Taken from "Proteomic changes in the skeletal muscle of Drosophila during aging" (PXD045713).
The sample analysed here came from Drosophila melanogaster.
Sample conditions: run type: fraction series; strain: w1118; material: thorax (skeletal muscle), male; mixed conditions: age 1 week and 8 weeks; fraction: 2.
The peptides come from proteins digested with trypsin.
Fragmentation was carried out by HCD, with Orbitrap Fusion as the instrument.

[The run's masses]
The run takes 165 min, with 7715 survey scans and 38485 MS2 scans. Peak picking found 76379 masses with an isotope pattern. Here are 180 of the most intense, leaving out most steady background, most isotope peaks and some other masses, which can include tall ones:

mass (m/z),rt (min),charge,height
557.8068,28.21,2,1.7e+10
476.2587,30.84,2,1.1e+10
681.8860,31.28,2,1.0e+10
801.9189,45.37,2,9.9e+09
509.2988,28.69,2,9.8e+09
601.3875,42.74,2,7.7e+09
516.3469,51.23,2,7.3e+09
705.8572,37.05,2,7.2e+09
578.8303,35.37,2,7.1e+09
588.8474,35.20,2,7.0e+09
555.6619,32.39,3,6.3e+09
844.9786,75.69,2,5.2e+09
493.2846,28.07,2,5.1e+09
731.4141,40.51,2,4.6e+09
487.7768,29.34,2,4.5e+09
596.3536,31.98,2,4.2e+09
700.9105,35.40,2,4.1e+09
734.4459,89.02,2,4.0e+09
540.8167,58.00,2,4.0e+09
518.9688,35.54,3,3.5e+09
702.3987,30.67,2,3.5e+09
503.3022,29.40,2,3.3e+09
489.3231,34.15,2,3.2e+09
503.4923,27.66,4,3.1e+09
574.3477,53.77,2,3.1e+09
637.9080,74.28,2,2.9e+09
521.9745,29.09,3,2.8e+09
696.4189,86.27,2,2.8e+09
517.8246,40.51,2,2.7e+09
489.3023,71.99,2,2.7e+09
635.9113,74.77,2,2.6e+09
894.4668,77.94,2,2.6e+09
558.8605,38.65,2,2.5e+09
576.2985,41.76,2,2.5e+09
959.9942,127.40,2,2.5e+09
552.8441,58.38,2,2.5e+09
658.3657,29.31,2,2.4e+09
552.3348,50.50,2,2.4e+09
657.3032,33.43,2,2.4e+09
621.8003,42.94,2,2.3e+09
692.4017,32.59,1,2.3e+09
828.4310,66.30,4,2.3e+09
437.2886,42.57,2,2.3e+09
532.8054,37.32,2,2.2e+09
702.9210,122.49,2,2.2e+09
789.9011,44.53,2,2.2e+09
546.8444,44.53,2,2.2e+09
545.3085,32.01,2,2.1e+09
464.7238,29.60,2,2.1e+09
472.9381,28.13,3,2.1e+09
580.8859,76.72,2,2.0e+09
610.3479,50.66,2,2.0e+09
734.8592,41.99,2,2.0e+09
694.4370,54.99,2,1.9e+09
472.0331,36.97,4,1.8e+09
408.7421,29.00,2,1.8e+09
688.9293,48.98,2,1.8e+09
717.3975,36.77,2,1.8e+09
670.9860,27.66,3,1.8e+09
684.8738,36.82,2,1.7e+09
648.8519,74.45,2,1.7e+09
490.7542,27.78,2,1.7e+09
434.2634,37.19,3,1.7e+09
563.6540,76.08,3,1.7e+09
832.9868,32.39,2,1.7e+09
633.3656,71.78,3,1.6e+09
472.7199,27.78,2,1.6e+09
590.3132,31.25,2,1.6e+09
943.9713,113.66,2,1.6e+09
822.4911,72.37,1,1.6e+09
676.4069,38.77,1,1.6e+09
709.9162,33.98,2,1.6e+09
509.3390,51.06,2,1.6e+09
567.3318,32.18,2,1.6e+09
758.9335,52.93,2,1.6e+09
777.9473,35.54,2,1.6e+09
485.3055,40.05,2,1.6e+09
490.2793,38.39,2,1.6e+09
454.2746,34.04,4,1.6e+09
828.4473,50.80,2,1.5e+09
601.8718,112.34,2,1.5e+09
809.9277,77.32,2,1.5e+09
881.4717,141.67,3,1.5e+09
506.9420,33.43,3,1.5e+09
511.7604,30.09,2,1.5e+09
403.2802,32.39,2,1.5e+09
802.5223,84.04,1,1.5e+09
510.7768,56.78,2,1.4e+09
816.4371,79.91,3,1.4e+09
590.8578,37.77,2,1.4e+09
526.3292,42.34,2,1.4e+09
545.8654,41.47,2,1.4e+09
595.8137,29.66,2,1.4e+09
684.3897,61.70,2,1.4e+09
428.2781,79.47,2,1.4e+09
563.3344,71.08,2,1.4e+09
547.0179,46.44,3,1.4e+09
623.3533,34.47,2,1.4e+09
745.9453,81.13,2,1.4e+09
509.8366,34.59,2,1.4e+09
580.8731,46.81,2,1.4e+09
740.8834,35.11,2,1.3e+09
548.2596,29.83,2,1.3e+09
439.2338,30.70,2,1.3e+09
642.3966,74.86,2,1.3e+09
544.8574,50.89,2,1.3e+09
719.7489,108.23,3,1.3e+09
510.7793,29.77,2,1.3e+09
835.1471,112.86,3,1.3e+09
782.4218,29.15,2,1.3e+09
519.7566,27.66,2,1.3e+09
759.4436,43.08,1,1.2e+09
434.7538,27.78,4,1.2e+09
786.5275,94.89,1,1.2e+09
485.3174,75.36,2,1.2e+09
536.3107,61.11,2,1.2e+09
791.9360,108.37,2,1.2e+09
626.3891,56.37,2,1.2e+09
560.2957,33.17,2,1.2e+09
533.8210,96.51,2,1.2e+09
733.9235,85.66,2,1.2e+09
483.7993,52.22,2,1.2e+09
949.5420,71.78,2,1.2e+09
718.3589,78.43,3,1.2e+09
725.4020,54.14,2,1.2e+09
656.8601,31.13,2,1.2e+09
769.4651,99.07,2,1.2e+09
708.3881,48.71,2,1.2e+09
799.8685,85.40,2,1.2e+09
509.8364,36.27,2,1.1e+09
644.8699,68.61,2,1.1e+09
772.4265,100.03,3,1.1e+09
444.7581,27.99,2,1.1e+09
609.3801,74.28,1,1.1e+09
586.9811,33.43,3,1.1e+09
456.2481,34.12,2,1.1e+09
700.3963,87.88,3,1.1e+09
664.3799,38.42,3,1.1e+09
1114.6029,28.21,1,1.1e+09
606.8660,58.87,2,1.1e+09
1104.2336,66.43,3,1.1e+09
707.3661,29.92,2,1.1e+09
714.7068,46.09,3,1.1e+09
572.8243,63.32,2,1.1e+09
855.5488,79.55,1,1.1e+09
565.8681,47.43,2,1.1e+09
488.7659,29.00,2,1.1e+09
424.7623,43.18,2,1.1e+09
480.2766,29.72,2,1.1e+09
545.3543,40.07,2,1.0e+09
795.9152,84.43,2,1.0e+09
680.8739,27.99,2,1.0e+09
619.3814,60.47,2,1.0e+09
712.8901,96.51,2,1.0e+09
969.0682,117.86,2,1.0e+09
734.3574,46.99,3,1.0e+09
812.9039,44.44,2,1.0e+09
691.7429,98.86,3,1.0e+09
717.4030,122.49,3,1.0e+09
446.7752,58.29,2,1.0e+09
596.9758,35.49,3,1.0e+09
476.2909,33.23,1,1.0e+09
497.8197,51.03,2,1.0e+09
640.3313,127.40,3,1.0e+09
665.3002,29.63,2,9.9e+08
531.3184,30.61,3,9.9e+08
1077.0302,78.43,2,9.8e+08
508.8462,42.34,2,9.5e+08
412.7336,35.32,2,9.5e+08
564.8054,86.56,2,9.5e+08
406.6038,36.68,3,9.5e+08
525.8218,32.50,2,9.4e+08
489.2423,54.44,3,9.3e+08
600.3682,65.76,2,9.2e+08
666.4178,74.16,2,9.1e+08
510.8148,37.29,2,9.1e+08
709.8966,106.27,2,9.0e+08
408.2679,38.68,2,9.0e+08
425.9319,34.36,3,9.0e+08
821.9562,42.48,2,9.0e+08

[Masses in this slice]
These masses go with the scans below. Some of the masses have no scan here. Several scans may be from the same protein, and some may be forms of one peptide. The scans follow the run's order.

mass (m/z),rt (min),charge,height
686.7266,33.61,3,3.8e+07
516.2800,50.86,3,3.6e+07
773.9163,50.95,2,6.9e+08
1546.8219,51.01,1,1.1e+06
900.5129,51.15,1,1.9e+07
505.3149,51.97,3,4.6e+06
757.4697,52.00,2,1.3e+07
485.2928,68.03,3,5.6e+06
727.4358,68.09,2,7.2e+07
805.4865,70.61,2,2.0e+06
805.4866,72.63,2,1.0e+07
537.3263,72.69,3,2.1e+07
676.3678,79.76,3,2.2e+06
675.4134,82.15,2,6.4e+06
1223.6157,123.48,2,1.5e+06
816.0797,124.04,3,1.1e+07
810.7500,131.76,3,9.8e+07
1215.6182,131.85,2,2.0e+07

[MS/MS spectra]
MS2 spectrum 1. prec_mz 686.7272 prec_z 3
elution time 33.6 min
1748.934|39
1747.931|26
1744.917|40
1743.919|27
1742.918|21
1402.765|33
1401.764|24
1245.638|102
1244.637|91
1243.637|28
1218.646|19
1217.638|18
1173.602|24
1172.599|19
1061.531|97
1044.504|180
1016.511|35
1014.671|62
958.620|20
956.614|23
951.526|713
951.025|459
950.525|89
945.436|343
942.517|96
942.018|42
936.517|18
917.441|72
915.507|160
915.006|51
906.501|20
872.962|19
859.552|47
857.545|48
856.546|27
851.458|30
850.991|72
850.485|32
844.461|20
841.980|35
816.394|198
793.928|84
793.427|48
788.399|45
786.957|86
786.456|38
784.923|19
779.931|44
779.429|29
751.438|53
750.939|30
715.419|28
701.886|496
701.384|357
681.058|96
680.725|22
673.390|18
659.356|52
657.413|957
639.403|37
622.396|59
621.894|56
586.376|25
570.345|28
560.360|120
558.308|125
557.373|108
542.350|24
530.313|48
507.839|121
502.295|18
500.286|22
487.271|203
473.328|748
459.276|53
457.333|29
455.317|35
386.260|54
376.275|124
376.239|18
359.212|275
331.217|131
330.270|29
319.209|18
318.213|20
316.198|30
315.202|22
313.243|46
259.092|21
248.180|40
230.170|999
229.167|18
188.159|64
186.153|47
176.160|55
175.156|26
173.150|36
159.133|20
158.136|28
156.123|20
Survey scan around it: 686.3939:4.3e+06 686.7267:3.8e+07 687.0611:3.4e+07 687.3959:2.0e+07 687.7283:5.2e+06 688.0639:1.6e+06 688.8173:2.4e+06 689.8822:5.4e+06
Peptide call: [TMT6plex]-EQAEEEVK[TMT6plex]PSPK[TMT6plex] (confidence 99%)
Labelled peaks:
* 230.170 = intact tag
* 259.092 = internal EE
* 331.217 = a1
* 359.212 = b1
* 376.275 = y1
* 455.317 = y2-H2O
* 457.333 = internal VK[TMT6plex]
* 459.276 = a2
* 473.328 = y2
* 487.271 = b2
* 507.839 = y5++
* 530.313 = a3
* 542.350 = y3-H2O
* 557.373 = y6++
* 558.308 = b3
* 560.360 = y3
* 586.376 = internal EVK[TMT6plex]
* 621.894 = y7++
* 622.396 = y7++ isotope
* 639.403 = y4-H2O
* 657.413 = y4
* 680.725 = p-H2O+++
* 681.058 = p-NH3+++
* 701.384 = b8++
* 701.886 = b8++ isotope
* 715.419 = internal EEVK[TMT6plex]
* 750.939 = y9++
* 751.438 = y9++ isotope
* 786.456 = y10++
* 788.399 = a5
* 793.427 = b10++
* 793.928 = b10++ isotope
* 816.394 = b5
* 850.485 = y11++
* 917.441 = a6
* 945.436 = b6
* 1014.671 = y5
* 1016.511 = a7
* 1044.504 = b7
* 1401.764 = b8
* 1402.765 = b8 isotope

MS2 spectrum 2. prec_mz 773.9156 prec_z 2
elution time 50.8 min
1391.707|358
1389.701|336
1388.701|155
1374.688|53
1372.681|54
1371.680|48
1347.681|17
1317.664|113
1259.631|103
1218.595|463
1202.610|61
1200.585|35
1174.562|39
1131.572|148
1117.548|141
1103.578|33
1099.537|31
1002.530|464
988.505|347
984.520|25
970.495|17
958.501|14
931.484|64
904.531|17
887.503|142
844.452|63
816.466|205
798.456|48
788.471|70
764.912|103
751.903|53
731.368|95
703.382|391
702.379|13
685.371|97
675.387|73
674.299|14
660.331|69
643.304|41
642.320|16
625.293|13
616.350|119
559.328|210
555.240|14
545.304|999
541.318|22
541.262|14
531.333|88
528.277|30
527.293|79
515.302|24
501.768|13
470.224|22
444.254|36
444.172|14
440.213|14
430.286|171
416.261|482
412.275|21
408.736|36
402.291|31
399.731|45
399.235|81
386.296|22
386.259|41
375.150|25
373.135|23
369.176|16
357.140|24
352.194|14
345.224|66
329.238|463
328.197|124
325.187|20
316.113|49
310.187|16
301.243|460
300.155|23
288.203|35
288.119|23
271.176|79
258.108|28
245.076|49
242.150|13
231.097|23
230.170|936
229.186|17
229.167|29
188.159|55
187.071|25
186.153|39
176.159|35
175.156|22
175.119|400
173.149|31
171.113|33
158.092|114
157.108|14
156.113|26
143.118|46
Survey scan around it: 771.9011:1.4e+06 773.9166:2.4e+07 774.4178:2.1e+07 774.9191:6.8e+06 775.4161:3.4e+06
Peptide call: [TMT6plex]-VTEGSIADEAGLR (confidence 99%)
Labelled peaks:
* 143.118 = internal GL-CO
* 157.108 = y1-H2O
* 158.092 = y1-NH3
* 171.113 = internal GL
* 175.119 = y1
* 187.071 = internal EG
* 230.170 = intact tag
* 231.097 = internal TE
* 242.150 = internal AGL
* 245.076 = internal DE
* 258.108 = internal EAG
* 271.176 = y2-NH3
* 288.119 = internal TEG
* 288.203 = y2
* 300.155 = internal IAD
* 301.243 = a1
* 316.113 = internal ADE
* 328.197 = y3-NH3
* 329.238 = b1
* 345.224 = y3
* 373.135 = internal DEAG
* 375.150 = internal TEGS
* 399.235 = y4-NH3
* 402.291 = a2
* 412.275 = b2-H2O
* 416.261 = y4
* 430.286 = b2
* 527.293 = y5-H2O
* 528.277 = y5-NH3
* 531.333 = a3
* 541.318 = b3-H2O
* 545.304 = y5
* 559.328 = b3
* 616.350 = b4
* 642.320 = y6-H2O
* 643.304 = y6-NH3
* 660.331 = y6
* 675.387 = a5
* 685.371 = b5-H2O
* 703.382 = b5
* 731.368 = y7
* 764.912 = p-H2O++
* 788.471 = a6
* 798.456 = b6-H2O
* 816.466 = b6
* 844.452 = y8
* 887.503 = b7
* 931.484 = y9
* 970.495 = y10-H2O
* 984.520 = b8-H2O
* 988.505 = y10
* 1002.530 = b8
* 1099.537 = y11-H2O
* 1103.578 = a9
* 1117.548 = y11
* 1131.572 = b9
* 1200.585 = y12-H2O
* 1202.610 = b10
* 1218.595 = y12
* 1259.631 = b11

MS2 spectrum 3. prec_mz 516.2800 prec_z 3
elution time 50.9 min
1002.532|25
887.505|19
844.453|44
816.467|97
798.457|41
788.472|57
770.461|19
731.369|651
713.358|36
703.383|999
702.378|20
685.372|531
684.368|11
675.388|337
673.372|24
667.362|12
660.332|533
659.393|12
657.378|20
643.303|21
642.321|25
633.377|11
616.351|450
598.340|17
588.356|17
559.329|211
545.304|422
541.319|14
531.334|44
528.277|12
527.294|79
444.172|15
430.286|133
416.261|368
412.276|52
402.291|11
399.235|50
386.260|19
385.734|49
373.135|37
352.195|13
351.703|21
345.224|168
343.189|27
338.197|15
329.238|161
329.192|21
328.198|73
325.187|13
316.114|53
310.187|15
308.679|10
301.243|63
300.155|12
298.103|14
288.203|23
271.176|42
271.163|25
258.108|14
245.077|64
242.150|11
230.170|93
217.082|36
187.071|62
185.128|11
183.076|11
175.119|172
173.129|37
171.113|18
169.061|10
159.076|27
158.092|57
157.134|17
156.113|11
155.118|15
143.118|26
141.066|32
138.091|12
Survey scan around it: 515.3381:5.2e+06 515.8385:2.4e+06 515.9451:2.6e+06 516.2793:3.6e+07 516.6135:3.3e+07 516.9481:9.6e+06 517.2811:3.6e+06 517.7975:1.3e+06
The same neutral mass as scan 2, at another charge and at about the same time. Recurring here: scan 2's y1, y2, y3, y4, y5, y6, y7 and y8.
Peptide call: [TMT6plex]-VTEGSIADEAGLR (confidence 99%)
Labelled peaks:
* 143.118 = internal GL-CO
* 157.134 = internal IA-CO
* 158.092 = y1-NH3
* 159.076 = internal EG-CO
* 169.061 = internal EG-H2O
* 171.113 = internal GL
* 175.119 = y1
* 185.128 = internal IA
* 187.071 = internal EG
* 217.082 = internal DE-CO
* 230.170 = intact tag
* 242.150 = internal AGL
* 245.077 = internal DE
* 258.108 = internal EAG
* 271.176 = y2-NH3
* 288.203 = y2
* 298.103 = internal ADE-H2O
* 300.155 = internal IAD
* 301.243 = a1
* 316.114 = internal ADE
* 328.198 = y3-NH3
* 329.238 = b1
* 345.224 = y3
* 373.135 = internal DEAG
* 399.235 = y4-NH3
* 402.291 = a2
* 412.276 = b2-H2O
* 416.261 = y4
* 430.286 = b2
* 527.294 = y5-H2O
* 528.277 = y5-NH3
* 531.334 = a3
* 541.319 = b3-H2O
* 545.304 = y5
* 559.329 = b3
* 588.356 = a4
* 598.340 = b4-H2O
* 616.351 = b4
* 642.321 = y6-H2O
* 643.303 = y6-NH3
* 660.332 = y6
* 675.388 = a5
* 685.372 = b5-H2O
* 703.383 = b5
* 713.358 = y7-H2O
* 731.369 = y7
* 788.472 = a6
* 798.457 = b6-H2O
* 816.467 = b6
* 844.453 = y8
* 887.505 = b7
* 1002.532 = b8

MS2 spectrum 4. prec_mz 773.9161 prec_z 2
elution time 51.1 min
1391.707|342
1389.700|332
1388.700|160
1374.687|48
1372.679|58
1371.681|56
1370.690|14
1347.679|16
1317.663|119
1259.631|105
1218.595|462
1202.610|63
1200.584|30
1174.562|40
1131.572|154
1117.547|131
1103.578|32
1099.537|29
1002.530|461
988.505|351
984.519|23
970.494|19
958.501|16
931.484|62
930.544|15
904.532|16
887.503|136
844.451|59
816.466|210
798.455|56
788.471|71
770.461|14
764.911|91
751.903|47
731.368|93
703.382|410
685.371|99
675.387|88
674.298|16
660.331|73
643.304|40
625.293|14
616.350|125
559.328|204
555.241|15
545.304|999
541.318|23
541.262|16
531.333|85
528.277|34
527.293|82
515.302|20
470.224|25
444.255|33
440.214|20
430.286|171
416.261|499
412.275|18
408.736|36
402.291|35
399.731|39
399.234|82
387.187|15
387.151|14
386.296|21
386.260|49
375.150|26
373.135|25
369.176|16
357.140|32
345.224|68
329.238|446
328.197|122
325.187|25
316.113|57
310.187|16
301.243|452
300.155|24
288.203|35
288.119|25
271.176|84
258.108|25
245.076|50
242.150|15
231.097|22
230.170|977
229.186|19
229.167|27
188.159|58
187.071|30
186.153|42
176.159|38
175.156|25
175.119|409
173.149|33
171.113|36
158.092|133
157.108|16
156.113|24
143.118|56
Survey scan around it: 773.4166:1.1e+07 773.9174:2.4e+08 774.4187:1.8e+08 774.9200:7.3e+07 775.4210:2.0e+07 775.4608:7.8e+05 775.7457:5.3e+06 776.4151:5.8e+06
The same neutral mass as scan 3, in a different charge state and at about the same time. The peaks in common include that scan's y1, y2, y3, y4, y5, y6, y7 and y8.
Peptide call: [TMT6plex]-VTEGSIADEAGLR (confidence 99%)
Labelled peaks:
* 143.118 = internal GL-CO
* 157.108 = y1-H2O
* 158.092 = y1-NH3
* 171.113 = internal GL
* 175.119 = y1
* 187.071 = internal EG
* 230.170 = intact tag
* 231.097 = internal TE
* 242.150 = internal AGL
* 245.076 = internal DE
* 258.108 = internal EAG
* 271.176 = y2-NH3
* 288.119 = internal TEG
* 288.203 = y2
* 300.155 = internal IAD
* 301.243 = a1
* 316.113 = internal ADE
* 328.197 = y3-NH3
* 329.238 = b1
* 345.224 = y3
* 373.135 = internal DEAG
* 375.150 = internal TEGS
* 387.151 = internal ADEA
* 387.187 = internal EGSI
* 399.234 = y4-NH3
* 402.291 = a2
* 412.275 = b2-H2O
* 416.261 = y4
* 430.286 = b2
* 527.293 = y5-H2O
* 528.277 = y5-NH3
* 531.333 = a3
* 541.318 = b3-H2O
* 545.304 = y5
* 559.328 = b3
* 616.350 = b4
* 643.304 = y6-NH3
* 660.331 = y6
* 675.387 = a5
* 685.371 = b5-H2O
* 703.382 = b5
* 731.368 = y7
* 764.911 = p-H2O++
* 788.471 = a6
* 798.455 = b6-H2O
* 816.466 = b6
* 844.451 = y8
* 887.503 = b7
* 931.484 = y9
* 970.494 = y10-H2O
* 984.519 = b8-H2O
* 988.505 = y10
* 1002.530 = b8
* 1099.537 = y11-H2O
* 1103.578 = a9
* 1117.547 = y11
* 1131.572 = b9
* 1200.584 = y12-H2O
* 1202.610 = b10
* 1218.595 = y12
* 1259.631 = b11

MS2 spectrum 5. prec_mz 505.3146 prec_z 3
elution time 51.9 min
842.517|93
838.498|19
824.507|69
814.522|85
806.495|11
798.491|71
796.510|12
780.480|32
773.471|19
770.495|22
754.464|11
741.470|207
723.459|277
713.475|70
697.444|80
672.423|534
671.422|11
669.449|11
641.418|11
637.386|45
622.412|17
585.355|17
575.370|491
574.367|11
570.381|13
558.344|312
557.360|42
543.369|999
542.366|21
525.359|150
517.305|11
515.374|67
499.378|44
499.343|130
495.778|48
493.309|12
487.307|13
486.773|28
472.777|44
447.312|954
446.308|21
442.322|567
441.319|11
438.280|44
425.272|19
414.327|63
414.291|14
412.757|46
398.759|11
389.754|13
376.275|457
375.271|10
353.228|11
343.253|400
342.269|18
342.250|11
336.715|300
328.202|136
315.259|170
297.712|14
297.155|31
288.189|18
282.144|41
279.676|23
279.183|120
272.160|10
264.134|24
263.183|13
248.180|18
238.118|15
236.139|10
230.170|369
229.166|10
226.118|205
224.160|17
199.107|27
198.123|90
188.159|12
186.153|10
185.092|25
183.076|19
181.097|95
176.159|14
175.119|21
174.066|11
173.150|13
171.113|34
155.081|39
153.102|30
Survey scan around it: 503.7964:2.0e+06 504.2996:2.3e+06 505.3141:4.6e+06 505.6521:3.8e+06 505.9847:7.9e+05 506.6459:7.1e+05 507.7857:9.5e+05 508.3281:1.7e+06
Peptide call: [TMT6plex]-IVTPTTPQAK[TMT6plex] (confidence 99%)
Labelled peaks:
* 171.113 = internal TP-CO
* 181.097 = internal TP-H2O
* 198.123 = internal PQ-CO
* 199.107 = internal TP
* 224.160 = y2++
* 226.118 = internal PQ
* 230.170 = intact tag
* 279.676 = y3-NH3++
* 288.189 = y3++
* 297.155 = internal PQA
* 315.259 = a1
* 328.202 = y4-NH3++
* 336.715 = y4++
* 343.253 = b1
* 376.275 = y1
* 414.327 = a2
* 442.322 = b2
* 447.312 = y2
* 515.374 = a3
* 525.359 = b3-H2O
* 543.369 = b3
* 557.360 = y3-H2O
* 558.344 = y3-NH3
* 575.370 = y3
* 622.412 = b4-H2O
* 672.423 = y4
* 713.475 = a5
* 723.459 = b5-H2O
* 741.470 = b5
* 773.471 = y5
* 814.522 = a6
* 824.507 = b6-H2O
* 842.517 = b6

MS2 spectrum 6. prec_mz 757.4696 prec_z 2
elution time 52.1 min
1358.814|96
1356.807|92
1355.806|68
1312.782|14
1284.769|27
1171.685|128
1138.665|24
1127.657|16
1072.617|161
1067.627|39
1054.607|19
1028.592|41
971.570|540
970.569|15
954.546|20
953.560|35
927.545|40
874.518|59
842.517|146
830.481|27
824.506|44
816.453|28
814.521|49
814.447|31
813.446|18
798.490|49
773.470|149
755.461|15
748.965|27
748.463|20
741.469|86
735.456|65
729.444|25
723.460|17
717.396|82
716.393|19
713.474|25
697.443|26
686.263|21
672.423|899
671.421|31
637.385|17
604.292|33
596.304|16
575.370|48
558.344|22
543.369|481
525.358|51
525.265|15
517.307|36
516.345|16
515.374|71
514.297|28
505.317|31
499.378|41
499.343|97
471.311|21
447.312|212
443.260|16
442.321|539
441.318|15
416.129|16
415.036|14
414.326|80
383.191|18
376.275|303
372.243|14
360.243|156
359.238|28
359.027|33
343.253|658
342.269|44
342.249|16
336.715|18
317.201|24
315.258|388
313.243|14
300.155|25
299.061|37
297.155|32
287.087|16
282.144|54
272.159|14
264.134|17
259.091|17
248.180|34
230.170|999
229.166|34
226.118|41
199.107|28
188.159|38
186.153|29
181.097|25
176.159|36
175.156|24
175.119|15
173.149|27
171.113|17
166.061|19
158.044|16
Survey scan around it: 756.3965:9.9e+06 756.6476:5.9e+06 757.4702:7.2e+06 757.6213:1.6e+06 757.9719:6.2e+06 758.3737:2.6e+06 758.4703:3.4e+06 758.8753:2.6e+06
Same neutral mass as scan 5, in a different charge state and at about the same time. Shared peaks include that scan's b3, b5, b6, y1, y2, y3, y4 and y5.
Peptide call: [TMT6plex]-IVTPTTPQAK[TMT6plex] (confidence 99%)
Labelled peaks:
* 171.113 = internal TP-CO
* 181.097 = internal TP-H2O
* 199.107 = internal TP
* 226.118 = internal PQ
* 230.170 = intact tag
* 282.144 = internal TPT-H2O
* 297.155 = internal PQA
* 300.155 = internal TPT
* 315.258 = a1
* 343.253 = b1
* 376.275 = y1
* 414.326 = a2
* 442.321 = b2
* 447.312 = y2
* 515.374 = a3
* 525.265 = internal PTTPQ
* 525.358 = b3-H2O
* 543.369 = b3
* 558.344 = y3-NH3
* 575.370 = y3
* 596.304 = internal PTTPQA
* 672.423 = y4
* 713.474 = a5
* 723.460 = b5-H2O
* 741.469 = b5
* 748.463 = p-H2O++
* 748.965 = p-H2O++ isotope
* 755.461 = y5-H2O
* 773.470 = y5
* 814.521 = a6
* 824.506 = b6-H2O
* 842.517 = b6
* 874.518 = y6
* 953.560 = y7-H2O
* 954.546 = y7-NH3
* 971.570 = y7
* 1054.607 = y8-H2O
* 1067.627 = b8
* 1072.617 = y8
* 1138.665 = b9
* 1171.685 = y9

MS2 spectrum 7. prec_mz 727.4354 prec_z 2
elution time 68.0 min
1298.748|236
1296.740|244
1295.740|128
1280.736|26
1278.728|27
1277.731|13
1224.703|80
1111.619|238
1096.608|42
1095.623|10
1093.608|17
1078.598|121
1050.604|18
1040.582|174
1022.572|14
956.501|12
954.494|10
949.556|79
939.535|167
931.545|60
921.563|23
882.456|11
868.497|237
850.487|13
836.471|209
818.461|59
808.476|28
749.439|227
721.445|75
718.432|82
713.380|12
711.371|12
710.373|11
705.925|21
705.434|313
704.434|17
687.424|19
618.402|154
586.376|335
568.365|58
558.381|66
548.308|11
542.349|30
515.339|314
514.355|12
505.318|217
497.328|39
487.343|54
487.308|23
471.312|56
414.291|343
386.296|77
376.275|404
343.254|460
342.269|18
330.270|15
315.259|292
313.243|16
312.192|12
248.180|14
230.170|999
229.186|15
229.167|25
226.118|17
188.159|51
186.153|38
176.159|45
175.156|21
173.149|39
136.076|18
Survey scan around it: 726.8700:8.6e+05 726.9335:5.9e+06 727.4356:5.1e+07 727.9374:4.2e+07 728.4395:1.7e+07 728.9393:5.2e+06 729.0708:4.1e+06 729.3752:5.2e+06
Peptide call: [TMT6plex]-LATAYSLEK[TMT6plex] (confidence 99%)
Labelled peaks:
* 136.076 = immonium Y
* 230.170 = intact tag
* 315.259 = a1
* 343.254 = b1
* 376.275 = y1
* 386.296 = a2
* 414.291 = b2
* 487.308 = y2-H2O
* 487.343 = a3
* 497.328 = b3-H2O
* 505.318 = y2
* 515.339 = b3
* 558.381 = a4
* 568.365 = b4-H2O
* 586.376 = b4
* 618.402 = y3
* 687.424 = y4-H2O
* 705.434 = y4
* 718.432 = p-H2O++
* 721.445 = a5
* 749.439 = b5
* 808.476 = a6
* 818.461 = b6-H2O
* 836.471 = b6
* 850.487 = y5-H2O
* 868.497 = y5
* 921.563 = a7
* 931.545 = b7-H2O
* 939.535 = y6
* 949.556 = b7
* 1022.572 = y7-H2O
* 1040.582 = y7
* 1050.604 = a8
* 1078.598 = b8
* 1093.608 = y8-H2O
* 1111.619 = y8

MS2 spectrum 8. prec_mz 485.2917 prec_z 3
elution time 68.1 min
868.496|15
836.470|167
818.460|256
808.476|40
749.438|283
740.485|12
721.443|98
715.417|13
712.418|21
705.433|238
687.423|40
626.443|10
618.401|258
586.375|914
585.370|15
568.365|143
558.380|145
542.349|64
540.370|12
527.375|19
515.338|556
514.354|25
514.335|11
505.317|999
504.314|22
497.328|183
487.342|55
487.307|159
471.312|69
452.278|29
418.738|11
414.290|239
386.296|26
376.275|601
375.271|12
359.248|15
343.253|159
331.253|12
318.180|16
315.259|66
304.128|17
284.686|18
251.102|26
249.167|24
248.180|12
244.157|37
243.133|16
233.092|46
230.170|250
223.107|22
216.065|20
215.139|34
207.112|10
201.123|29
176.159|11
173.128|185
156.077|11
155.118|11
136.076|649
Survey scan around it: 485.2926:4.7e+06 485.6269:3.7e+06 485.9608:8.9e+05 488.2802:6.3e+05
Same neutral mass as scan 7, at another charge and at about the same time. The peaks in common include scan 7's b4, b5, b6, y1, y2, y3, y4 and y5.
Peptide call: [TMT6plex]-LATAYSLEK[TMT6plex] (confidence 99%)
Labelled peaks:
* 136.076 = immonium Y
* 173.128 = internal SL-CO
* 201.123 = internal SL
* 215.139 = internal LE-CO
* 223.107 = internal YS-CO
* 230.170 = intact tag
* 233.092 = internal YS-H2O
* 243.133 = internal LE
* 244.157 = y2-H2O++
* 251.102 = internal YS
* 315.259 = a1
* 343.253 = b1
* 359.248 = y1-NH3
* 376.275 = y1
* 386.296 = a2
* 414.290 = b2
* 487.307 = y2-H2O
* 487.342 = a3
* 497.328 = b3-H2O
* 505.317 = y2
* 515.338 = b3
* 558.380 = a4
* 568.365 = b4-H2O
* 586.375 = b4
* 618.401 = y3
* 687.423 = y4-H2O
* 705.433 = y4
* 721.443 = a5
* 749.438 = b5
* 808.476 = a6
* 818.460 = b6-H2O
* 836.470 = b6
* 868.496 = y5

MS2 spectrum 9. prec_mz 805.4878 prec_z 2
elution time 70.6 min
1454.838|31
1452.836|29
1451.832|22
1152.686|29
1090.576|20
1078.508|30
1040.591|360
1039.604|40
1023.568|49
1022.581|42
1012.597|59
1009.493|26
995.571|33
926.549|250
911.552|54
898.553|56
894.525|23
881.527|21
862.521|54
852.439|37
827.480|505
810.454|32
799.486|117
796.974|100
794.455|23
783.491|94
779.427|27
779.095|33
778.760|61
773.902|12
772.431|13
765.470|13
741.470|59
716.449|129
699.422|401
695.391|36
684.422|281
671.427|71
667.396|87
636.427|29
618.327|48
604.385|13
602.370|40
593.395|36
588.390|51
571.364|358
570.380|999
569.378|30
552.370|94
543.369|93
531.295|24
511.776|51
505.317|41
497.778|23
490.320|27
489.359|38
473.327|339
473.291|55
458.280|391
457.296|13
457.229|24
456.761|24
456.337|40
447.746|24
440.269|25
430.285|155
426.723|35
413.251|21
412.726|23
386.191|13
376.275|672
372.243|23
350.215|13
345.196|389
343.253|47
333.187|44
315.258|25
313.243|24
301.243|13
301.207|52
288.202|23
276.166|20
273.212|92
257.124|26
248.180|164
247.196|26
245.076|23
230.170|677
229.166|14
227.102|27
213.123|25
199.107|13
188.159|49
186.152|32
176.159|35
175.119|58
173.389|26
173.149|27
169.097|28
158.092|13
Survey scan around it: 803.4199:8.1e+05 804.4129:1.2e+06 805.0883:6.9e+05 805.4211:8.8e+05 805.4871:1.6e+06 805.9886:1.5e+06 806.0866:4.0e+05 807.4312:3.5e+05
Peptide call: [TMT6plex]-DLLQQVNPPK[TMT6plex] (confidence 99%)
Labelled peaks:
* 230.170 = intact tag
* 257.124 = internal QQ
* 345.196 = b1
* 376.275 = y1
* 430.285 = a2
* 440.269 = b2-H2O
* 458.280 = b2
* 473.327 = y2
* 543.369 = a3
* 552.370 = y3-H2O
* 570.380 = y3
* 571.364 = b3
* 667.396 = y4-NH3
* 671.427 = a4
* 684.422 = y4
* 699.422 = b4
* 783.491 = y5
* 796.974 = p-NH3++
* 799.486 = a5
* 810.454 = b5-NH3
* 827.480 = b5
* 894.525 = y6-NH3
* 898.553 = a6
* 911.552 = y6
* 926.549 = b6
* 1012.597 = a7
* 1022.581 = b7-H2O
* 1023.568 = b7-NH3
* 1039.604 = y7
* 1040.591 = b7
* 1152.686 = y8

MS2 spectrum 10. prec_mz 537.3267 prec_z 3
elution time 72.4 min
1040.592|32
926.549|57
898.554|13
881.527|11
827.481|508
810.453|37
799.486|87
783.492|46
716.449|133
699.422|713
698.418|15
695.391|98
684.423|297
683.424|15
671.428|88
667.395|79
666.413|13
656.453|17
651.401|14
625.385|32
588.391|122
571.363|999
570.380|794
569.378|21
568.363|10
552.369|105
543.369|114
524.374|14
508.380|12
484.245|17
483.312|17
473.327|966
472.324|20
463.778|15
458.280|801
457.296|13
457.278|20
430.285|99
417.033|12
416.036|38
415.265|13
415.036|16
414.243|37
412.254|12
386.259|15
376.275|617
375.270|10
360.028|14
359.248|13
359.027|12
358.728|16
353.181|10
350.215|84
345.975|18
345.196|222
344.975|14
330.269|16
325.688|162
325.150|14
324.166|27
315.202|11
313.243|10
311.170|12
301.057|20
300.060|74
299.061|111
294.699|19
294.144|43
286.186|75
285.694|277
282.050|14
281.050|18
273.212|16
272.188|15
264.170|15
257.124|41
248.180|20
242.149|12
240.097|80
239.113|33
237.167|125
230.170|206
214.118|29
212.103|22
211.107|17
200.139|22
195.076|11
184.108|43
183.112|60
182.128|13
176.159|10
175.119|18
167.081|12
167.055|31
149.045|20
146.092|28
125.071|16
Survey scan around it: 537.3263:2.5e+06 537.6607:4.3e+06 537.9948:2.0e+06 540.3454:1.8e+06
The same neutral mass as scan 9, at another charge, but 2 min later. The peaks in common include that scan's b5, b6, b7, y1, y2, y3, y4 and y5.
Peptide call: [TMT6plex]-DLLQQVNPPK[TMT6plex] (confidence 99%)
Labelled peaks:
* 184.108 = internal NP-CO
* 212.103 = internal NP
* 214.118 = internal VN
* 230.170 = intact tag
* 237.167 = y2++
* 242.149 = internal LQ
* 257.124 = internal QQ
* 285.694 = y3++
* 311.170 = internal VNP
* 345.196 = b1
* 359.248 = y1-NH3
* 376.275 = y1
* 430.285 = a2
* 458.280 = b2
* 473.327 = y2
* 543.369 = a3
* 552.369 = y3-H2O
* 570.380 = y3
* 571.363 = b3
* 666.413 = y4-H2O
* 667.395 = y4-NH3
* 671.428 = a4
* 684.423 = y4
* 699.422 = b4
* 783.492 = y5
* 799.486 = a5
* 810.453 = b5-NH3
* 827.481 = b5
* 898.554 = a6
* 926.549 = b6
* 1040.592 = b7

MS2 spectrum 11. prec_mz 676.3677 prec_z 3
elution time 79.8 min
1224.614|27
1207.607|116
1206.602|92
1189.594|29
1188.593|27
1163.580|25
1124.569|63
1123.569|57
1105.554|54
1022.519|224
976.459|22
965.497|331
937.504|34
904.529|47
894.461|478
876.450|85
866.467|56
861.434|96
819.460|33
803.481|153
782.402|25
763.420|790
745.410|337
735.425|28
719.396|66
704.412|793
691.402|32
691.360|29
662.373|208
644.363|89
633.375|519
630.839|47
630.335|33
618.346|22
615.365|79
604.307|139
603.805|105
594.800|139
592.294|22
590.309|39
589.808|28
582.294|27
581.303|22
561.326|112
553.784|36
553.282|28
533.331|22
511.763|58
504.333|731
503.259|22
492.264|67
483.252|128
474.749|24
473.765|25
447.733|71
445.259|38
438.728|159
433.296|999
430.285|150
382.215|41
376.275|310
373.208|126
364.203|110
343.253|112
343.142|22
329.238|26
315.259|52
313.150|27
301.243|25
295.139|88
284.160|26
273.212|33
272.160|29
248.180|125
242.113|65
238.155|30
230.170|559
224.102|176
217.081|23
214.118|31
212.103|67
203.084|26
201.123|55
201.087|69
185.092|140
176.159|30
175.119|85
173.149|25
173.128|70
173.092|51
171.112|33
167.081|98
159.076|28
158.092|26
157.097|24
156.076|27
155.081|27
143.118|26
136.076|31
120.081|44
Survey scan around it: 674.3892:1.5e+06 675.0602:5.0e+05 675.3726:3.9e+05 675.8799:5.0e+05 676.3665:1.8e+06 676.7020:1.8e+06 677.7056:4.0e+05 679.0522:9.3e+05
Peptide call: [TMT6plex]-ISMTTMAGTTVAEAGK[TMT6plex] (confidence 99%)
Labelled peaks:
* 143.118 = internal VA-CO
* 159.076 = internal GT
* 171.112 = internal VA
* 173.092 = internal AE-CO
* 173.128 = internal TV-CO
* 201.087 = internal AE
* 201.123 = internal TV
* 203.084 = internal MA
* 230.170 = intact tag
* 272.160 = internal TVA
* 315.259 = a1
* 343.253 = b1
* 373.208 = internal TTVA
* 376.275 = y1
* 430.285 = b2
* 433.296 = y2
* 504.333 = y3
* 533.331 = a3
* 561.326 = b3
* 615.365 = y4-H2O
* 633.375 = y4
* 644.363 = b4-H2O
* 662.373 = b4
* 704.412 = y5
* 735.425 = a5
* 745.410 = b5-H2O
* 763.420 = b5
* 803.481 = y6
* 866.467 = a6
* 876.450 = b6-H2O
* 894.461 = b6
* 904.529 = y7
* 937.504 = a7
* 965.497 = b7
* 1022.519 = b8
* 1105.554 = b9-H2O
* 1123.569 = b9
* 1124.569 = b9 isotope
* 1206.602 = b10-H2O
* 1207.607 = b10-H2O isotope
* 1224.614 = b10

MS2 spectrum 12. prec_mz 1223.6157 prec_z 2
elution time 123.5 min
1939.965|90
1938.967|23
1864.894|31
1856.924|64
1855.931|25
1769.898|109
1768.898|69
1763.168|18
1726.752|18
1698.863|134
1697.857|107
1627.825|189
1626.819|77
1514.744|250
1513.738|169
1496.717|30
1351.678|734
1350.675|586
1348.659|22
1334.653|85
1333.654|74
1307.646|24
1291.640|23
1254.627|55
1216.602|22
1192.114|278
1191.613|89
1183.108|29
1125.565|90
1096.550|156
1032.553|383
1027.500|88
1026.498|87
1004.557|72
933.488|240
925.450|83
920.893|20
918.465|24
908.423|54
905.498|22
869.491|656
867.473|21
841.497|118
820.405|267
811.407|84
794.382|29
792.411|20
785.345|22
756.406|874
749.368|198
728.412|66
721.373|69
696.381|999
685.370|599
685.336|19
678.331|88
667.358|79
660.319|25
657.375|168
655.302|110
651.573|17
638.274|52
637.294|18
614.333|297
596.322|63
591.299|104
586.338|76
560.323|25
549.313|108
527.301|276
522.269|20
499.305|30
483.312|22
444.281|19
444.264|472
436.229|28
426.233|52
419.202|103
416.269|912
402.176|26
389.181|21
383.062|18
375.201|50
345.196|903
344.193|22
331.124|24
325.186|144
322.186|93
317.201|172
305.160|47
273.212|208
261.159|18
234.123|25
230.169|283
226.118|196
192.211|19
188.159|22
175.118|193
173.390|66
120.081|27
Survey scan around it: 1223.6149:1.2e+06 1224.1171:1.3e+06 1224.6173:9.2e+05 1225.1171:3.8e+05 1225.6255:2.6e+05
Peptide call: [TMT6plex]-DVM[Oxidation]SAALYPQVTNDFLNFR (confidence 99%)
Labelled peaks:
* 120.081 = immonium F
* 175.118 = y1
* 226.118 = internal PQ
* 230.169 = intact tag
* 261.159 = internal FL
* 305.160 = y2-NH3
* 317.201 = a1
* 322.186 = y2
* 325.186 = internal PQV
* 331.124 = internal TND
* 345.196 = b1
* 375.201 = internal FLN
* 389.181 = internal YPQ
* 416.269 = a2
* 419.202 = y3-NH3
* 426.233 = internal PQVT
* 436.229 = y3
* 444.264 = b2
* 522.269 = internal FLNF
* 527.301 = b3-CH4SO
* 549.313 = y4
* 591.299 = b3
* 614.333 = b4-CH4SO
* 655.302 = internal PQVTND
* 660.319 = b4-H2O
* 678.331 = b4
* 685.370 = b5-CH4SO
* 696.381 = y5
* 721.373 = a5
* 749.368 = b5
* 756.406 = b6-CH4SO
* 792.411 = a6
* 794.382 = y6-NH3
* 811.407 = y6
* 820.405 = b6
* 869.491 = b7-CH4SO
* 905.498 = a7
* 908.423 = y7-NH3
* 925.450 = y7
* 933.488 = b7
* 1026.498 = y8
* 1027.500 = y8 isotope
* 1032.553 = b8-CH4SO
* 1096.550 = b8
* 1125.565 = y9
* 1191.613 = p-CH4SO++
* 1333.654 = y11-NH3
* 1334.653 = y11-NH3 isotope
* 1350.675 = y11
* 1351.678 = y11 isotope
* 1496.717 = y12-NH3
* 1513.738 = y12
* 1514.744 = y12 isotope
* 1626.819 = y13
* 1697.857 = y14
* 1698.863 = y14 isotope
* 1768.898 = y15
* 1769.898 = y15 isotope
* 1855.931 = y16
* 1938.967 = y17-CH4SO

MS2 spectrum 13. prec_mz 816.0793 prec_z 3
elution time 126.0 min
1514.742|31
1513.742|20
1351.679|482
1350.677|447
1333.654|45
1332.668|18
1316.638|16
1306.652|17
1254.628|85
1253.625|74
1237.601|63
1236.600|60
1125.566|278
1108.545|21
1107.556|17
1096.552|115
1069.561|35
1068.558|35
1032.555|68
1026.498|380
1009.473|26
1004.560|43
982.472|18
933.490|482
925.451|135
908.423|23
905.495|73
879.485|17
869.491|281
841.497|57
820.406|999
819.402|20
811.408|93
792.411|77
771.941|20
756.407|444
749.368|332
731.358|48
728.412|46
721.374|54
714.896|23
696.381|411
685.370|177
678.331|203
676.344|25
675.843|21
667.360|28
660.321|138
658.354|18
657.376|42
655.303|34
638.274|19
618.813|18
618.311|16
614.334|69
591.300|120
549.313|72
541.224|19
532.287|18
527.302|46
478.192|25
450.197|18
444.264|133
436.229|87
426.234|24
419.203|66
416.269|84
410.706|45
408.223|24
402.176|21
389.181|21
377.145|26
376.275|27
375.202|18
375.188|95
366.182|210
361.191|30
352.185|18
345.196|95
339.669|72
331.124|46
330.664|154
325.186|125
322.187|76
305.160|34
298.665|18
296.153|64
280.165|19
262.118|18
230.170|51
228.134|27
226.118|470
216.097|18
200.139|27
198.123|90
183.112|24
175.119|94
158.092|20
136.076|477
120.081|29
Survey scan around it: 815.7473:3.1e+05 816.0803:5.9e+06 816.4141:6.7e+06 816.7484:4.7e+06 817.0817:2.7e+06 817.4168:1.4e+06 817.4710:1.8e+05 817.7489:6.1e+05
The same neutral mass as scan 12, at another charge, but 3 min later. The peaks in common include that scan's y4, y5, y6, y7, y8, y9, y11 and y12.
Peptide call: [TMT6plex]-DVM[Oxidation]SAALYPQVTNDFLNFR (confidence 99%)
Labelled peaks:
* 120.081 = immonium F
* 136.076 = immonium Y
* 158.092 = y1-NH3
* 175.119 = y1
* 198.123 = internal PQ-CO
* 200.139 = internal QV-CO
* 216.097 = internal TN
* 226.118 = internal PQ
* 228.134 = internal QV
* 230.170 = intact tag
* 262.118 = internal NF
* 305.160 = y2-NH3
* 322.187 = y2
* 325.186 = internal PQV
* 331.124 = internal TND
* 345.196 = b1
* 375.202 = internal FLN
* 377.145 = internal NDF
* 389.181 = internal YPQ
* 416.269 = a2
* 419.203 = y3-NH3
* 426.234 = internal PQVT
* 436.229 = y3
* 444.264 = b2
* 478.192 = internal TNDF
* 527.302 = b3-CH4SO
* 532.287 = y4-NH3
* 549.313 = y4
* 591.300 = b3
* 614.334 = b4-CH4SO
* 618.311 = y10-H2O++
* 618.813 = y10-H2O++ isotope
* 655.303 = internal PQVTND
* 660.321 = b4-H2O
* 675.843 = y11++
* 676.344 = y11++ isotope
* 678.331 = b4
* 685.370 = b5-CH4SO
* 696.381 = y5
* 721.374 = a5
* 731.358 = b5-H2O
* 749.368 = b5
* 756.407 = b6-CH4SO
* 792.411 = a6
* 811.408 = y6
* 820.406 = b6
* 869.491 = b7-CH4SO
* 905.495 = a7
* 908.423 = y7-NH3
* 925.451 = y7
* 933.490 = b7
* 1009.473 = y8-NH3
* 1026.498 = y8
* 1032.555 = b8-CH4SO
* 1068.558 = a8
* 1069.561 = a8 isotope
* 1096.552 = b8
* 1107.556 = y9-H2O
* 1108.545 = y9-NH3
* 1125.566 = y9
* 1236.600 = y10-NH3
* 1237.601 = y10-NH3 isotope
* 1253.625 = y10
* 1254.628 = y10 isotope
* 1332.668 = y11-H2O
* 1333.654 = y11-NH3
* 1350.677 = y11
* 1351.679 = y11 isotope
* 1513.742 = y12
* 1514.742 = y12 isotope

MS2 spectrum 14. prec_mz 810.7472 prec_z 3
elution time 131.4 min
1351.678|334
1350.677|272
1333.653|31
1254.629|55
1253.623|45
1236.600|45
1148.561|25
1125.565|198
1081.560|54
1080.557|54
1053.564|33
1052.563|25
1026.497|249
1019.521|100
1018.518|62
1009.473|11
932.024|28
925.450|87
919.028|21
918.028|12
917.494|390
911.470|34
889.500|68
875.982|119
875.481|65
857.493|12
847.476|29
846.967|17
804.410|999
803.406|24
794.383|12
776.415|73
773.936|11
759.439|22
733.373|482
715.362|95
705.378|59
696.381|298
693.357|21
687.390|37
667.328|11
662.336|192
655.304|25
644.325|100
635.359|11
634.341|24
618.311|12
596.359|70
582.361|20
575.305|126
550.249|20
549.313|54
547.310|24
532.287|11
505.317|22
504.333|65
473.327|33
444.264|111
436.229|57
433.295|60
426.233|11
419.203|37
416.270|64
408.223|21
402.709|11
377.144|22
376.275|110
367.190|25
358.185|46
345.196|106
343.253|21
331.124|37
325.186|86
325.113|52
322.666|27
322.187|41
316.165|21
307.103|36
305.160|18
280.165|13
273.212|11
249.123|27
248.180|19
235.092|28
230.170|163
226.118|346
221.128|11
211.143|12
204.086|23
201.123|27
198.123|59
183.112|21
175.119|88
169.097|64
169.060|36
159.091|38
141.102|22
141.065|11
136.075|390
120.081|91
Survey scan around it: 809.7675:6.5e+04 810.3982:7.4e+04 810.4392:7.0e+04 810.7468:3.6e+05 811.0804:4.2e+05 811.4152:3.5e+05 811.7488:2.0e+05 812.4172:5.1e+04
Relative to scan 13, the neutral mass is about 16.00 Da lighter. Recurring here: scan 13's y3, y4, y5, y7, y8, y9, y10 and y11. Moved by the same mass: scan 13's b3 to 575.305, b4 to 662.336, b5 to 733.373, b6 to 804.410, b7 to 917.494.
Peptide call: [TMT6plex]-DVMSAALYPQVTNDFLNFR (confidence 99%)
Labelled peaks:
* 120.081 = immonium F
* 136.075 = immonium Y
* 175.119 = y1
* 183.112 = internal VT-H2O
* 198.123 = internal PQ-CO
* 201.123 = internal VT
* 226.118 = internal PQ
* 230.170 = intact tag
* 305.160 = y2-NH3
* 322.187 = y2
* 325.186 = internal PQV
* 331.124 = internal TND
* 345.196 = b1
* 377.144 = internal NDF
* 416.270 = a2
* 419.203 = y3-NH3
* 426.233 = internal PQVT
* 436.229 = y3
* 444.264 = b2
* 532.287 = y4-NH3
* 547.310 = a3
* 549.313 = y4
* 575.305 = b3
* 618.311 = y10-H2O++
* 634.341 = a4
* 644.325 = b4-H2O
* 655.304 = internal PQVTND
* 662.336 = b4
* 667.328 = y11-NH3++
* 696.381 = y5
* 705.378 = a5
* 715.362 = b5-H2O
* 733.373 = b5
* 776.415 = a6
* 794.383 = y6-NH3
* 804.410 = b6
* 889.500 = a7
* 917.494 = b7
* 925.450 = y7
* 1009.473 = y8-NH3
* 1026.497 = y8
* 1052.563 = a8
* 1080.557 = b8
* 1081.560 = b8 isotope
* 1125.565 = y9
* 1236.600 = y10-NH3
* 1253.623 = y10
* 1254.629 = y10 isotope
* 1333.653 = y11-NH3
* 1350.677 = y11
* 1351.678 = y11 isotope

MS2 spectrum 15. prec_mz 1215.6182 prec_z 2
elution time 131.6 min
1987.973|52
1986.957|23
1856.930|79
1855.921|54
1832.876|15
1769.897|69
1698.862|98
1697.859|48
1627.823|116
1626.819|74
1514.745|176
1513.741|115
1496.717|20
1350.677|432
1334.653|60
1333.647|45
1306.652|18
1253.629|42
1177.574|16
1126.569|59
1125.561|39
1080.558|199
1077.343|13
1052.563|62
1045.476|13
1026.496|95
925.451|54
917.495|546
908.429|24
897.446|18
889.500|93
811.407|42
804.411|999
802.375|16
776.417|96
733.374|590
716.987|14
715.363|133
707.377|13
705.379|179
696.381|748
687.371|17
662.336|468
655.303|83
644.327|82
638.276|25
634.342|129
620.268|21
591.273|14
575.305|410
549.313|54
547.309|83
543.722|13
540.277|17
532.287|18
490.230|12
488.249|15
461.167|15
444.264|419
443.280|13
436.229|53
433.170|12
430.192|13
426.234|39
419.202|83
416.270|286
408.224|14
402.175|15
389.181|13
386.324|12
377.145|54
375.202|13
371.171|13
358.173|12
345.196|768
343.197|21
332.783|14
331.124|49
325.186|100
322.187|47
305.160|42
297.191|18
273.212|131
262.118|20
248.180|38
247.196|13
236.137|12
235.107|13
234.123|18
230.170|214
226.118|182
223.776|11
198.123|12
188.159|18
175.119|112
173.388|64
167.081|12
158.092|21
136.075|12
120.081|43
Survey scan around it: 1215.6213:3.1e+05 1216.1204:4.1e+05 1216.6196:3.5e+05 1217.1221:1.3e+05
Same neutral mass as scan 14, at another charge and at about the same time. The peaks in common include scan 14's y3, y4, y5, y7, y8, y9, y10 and y11.
Peptide call: [TMT6plex]-DVMSAALYPQVTNDFLNFR (confidence 99%)
Labelled peaks:
* 120.081 = immonium F
* 136.075 = immonium Y
* 158.092 = y1-NH3
* 175.119 = y1
* 198.123 = internal PQ-CO
* 226.118 = internal PQ
* 230.170 = intact tag
* 234.123 = internal NF-CO
* 262.118 = internal NF
* 305.160 = y2-NH3
* 322.187 = y2
* 325.186 = internal PQV
* 331.124 = internal TND
* 343.197 = internal SAAL
* 345.196 = b1
* 375.202 = internal FLN
* 377.145 = internal NDF
* 389.181 = internal YPQ
* 416.270 = a2
* 419.202 = y3-NH3
* 426.234 = internal PQVT
* 430.192 = internal VTND
* 436.229 = y3
* 444.264 = b2
* 488.249 = internal YPQV
* 490.230 = internal NDFL
* 532.287 = y4-NH3
* 540.277 = internal PQVTN
* 547.309 = a3
* 549.313 = y4
* 575.305 = b3
* 634.342 = a4
* 644.327 = b4-H2O
* 655.303 = internal PQVTND
* 662.336 = b4
* 696.381 = y5
* 705.379 = a5
* 715.363 = b5-H2O
* 733.374 = b5
* 776.417 = a6
* 804.411 = b6
* 811.407 = y6
* 889.500 = a7
* 908.429 = y7-NH3
* 917.495 = b7
* 925.451 = y7
* 1026.496 = y8
* 1052.563 = a8
* 1080.558 = b8
* 1125.561 = y9
* 1253.629 = y10
* 1333.647 = y11-NH3
* 1334.653 = y11-NH3 isotope
* 1350.677 = y11
* 1496.717 = y12-NH3
* 1513.741 = y12
* 1514.745 = y12 isotope
* 1626.819 = y13
* 1627.823 = y13 isotope
* 1697.859 = y14
* 1698.862 = y14 isotope
* 1855.921 = y16
* 1856.930 = y16 isotope
* 1986.957 = y17
* 1987.973 = y17 isotope

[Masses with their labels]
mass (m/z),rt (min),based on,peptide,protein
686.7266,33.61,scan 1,[TMT6plex]-EQAEEEVK[TMT6plex]PSPK[TMT6plex],Pkcdelta
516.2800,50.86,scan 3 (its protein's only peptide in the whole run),[TMT6plex]-VTEGSIADEAGLR,Zasp67 (rests on one peptide)
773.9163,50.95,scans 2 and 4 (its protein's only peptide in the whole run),[TMT6plex]-VTEGSIADEAGLR,Zasp67 (rests on one peptide)
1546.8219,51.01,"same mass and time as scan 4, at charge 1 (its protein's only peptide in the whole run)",[TMT6plex]-VTEGSIADEAGLR,Zasp67 (rests on one peptide)
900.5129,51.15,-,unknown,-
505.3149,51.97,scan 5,[TMT6plex]-IVTPTTPQAK[TMT6plex],Pkcdelta
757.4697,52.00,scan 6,[TMT6plex]-IVTPTTPQAK[TMT6plex],Pkcdelta
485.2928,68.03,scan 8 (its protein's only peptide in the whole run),[TMT6plex]-LATAYSLEK[TMT6plex],"Uncharacterized protein, isoform B (A1Z847) (rests on one peptide)"
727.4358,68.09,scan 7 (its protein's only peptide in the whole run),[TMT6plex]-LATAYSLEK[TMT6plex],"Uncharacterized protein, isoform B (A1Z847) (rests on one peptide)"
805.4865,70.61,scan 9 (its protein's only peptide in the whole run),[TMT6plex]-DLLQQVNPPK[TMT6plex],Mhc (or a close relative) (rests on one peptide)
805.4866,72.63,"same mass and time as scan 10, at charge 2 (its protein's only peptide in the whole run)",[TMT6plex]-DLLQQVNPPK[TMT6plex],Mhc (or a close relative) (rests on one peptide)
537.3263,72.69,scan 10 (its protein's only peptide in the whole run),[TMT6plex]-DLLQQVNPPK[TMT6plex],Mhc (or a close relative) (rests on one peptide)
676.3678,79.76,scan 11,[TMT6plex]-ISMTTMAGTTVAEAGK[TMT6plex],Pkcdelta
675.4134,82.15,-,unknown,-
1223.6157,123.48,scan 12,[TMT6plex]-DVM[Oxidation]SAALYPQVTNDFLNFR,Pcb
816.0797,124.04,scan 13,[TMT6plex]-DVM[Oxidation]SAALYPQVTNDFLNFR,Pcb
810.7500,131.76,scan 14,[TMT6plex]-DVMSAALYPQVTNDFLNFR,Pcb
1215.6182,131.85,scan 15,[TMT6plex]-DVMSAALYPQVTNDFLNFR,Pcb

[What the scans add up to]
- Scans 1, 5, 6 and 11: 3 peptides of protein kinase C (Pkcdelta, Q9VYN1). These scans cover residues 180-191, 870-879 and 984-999 of its 1894 residues.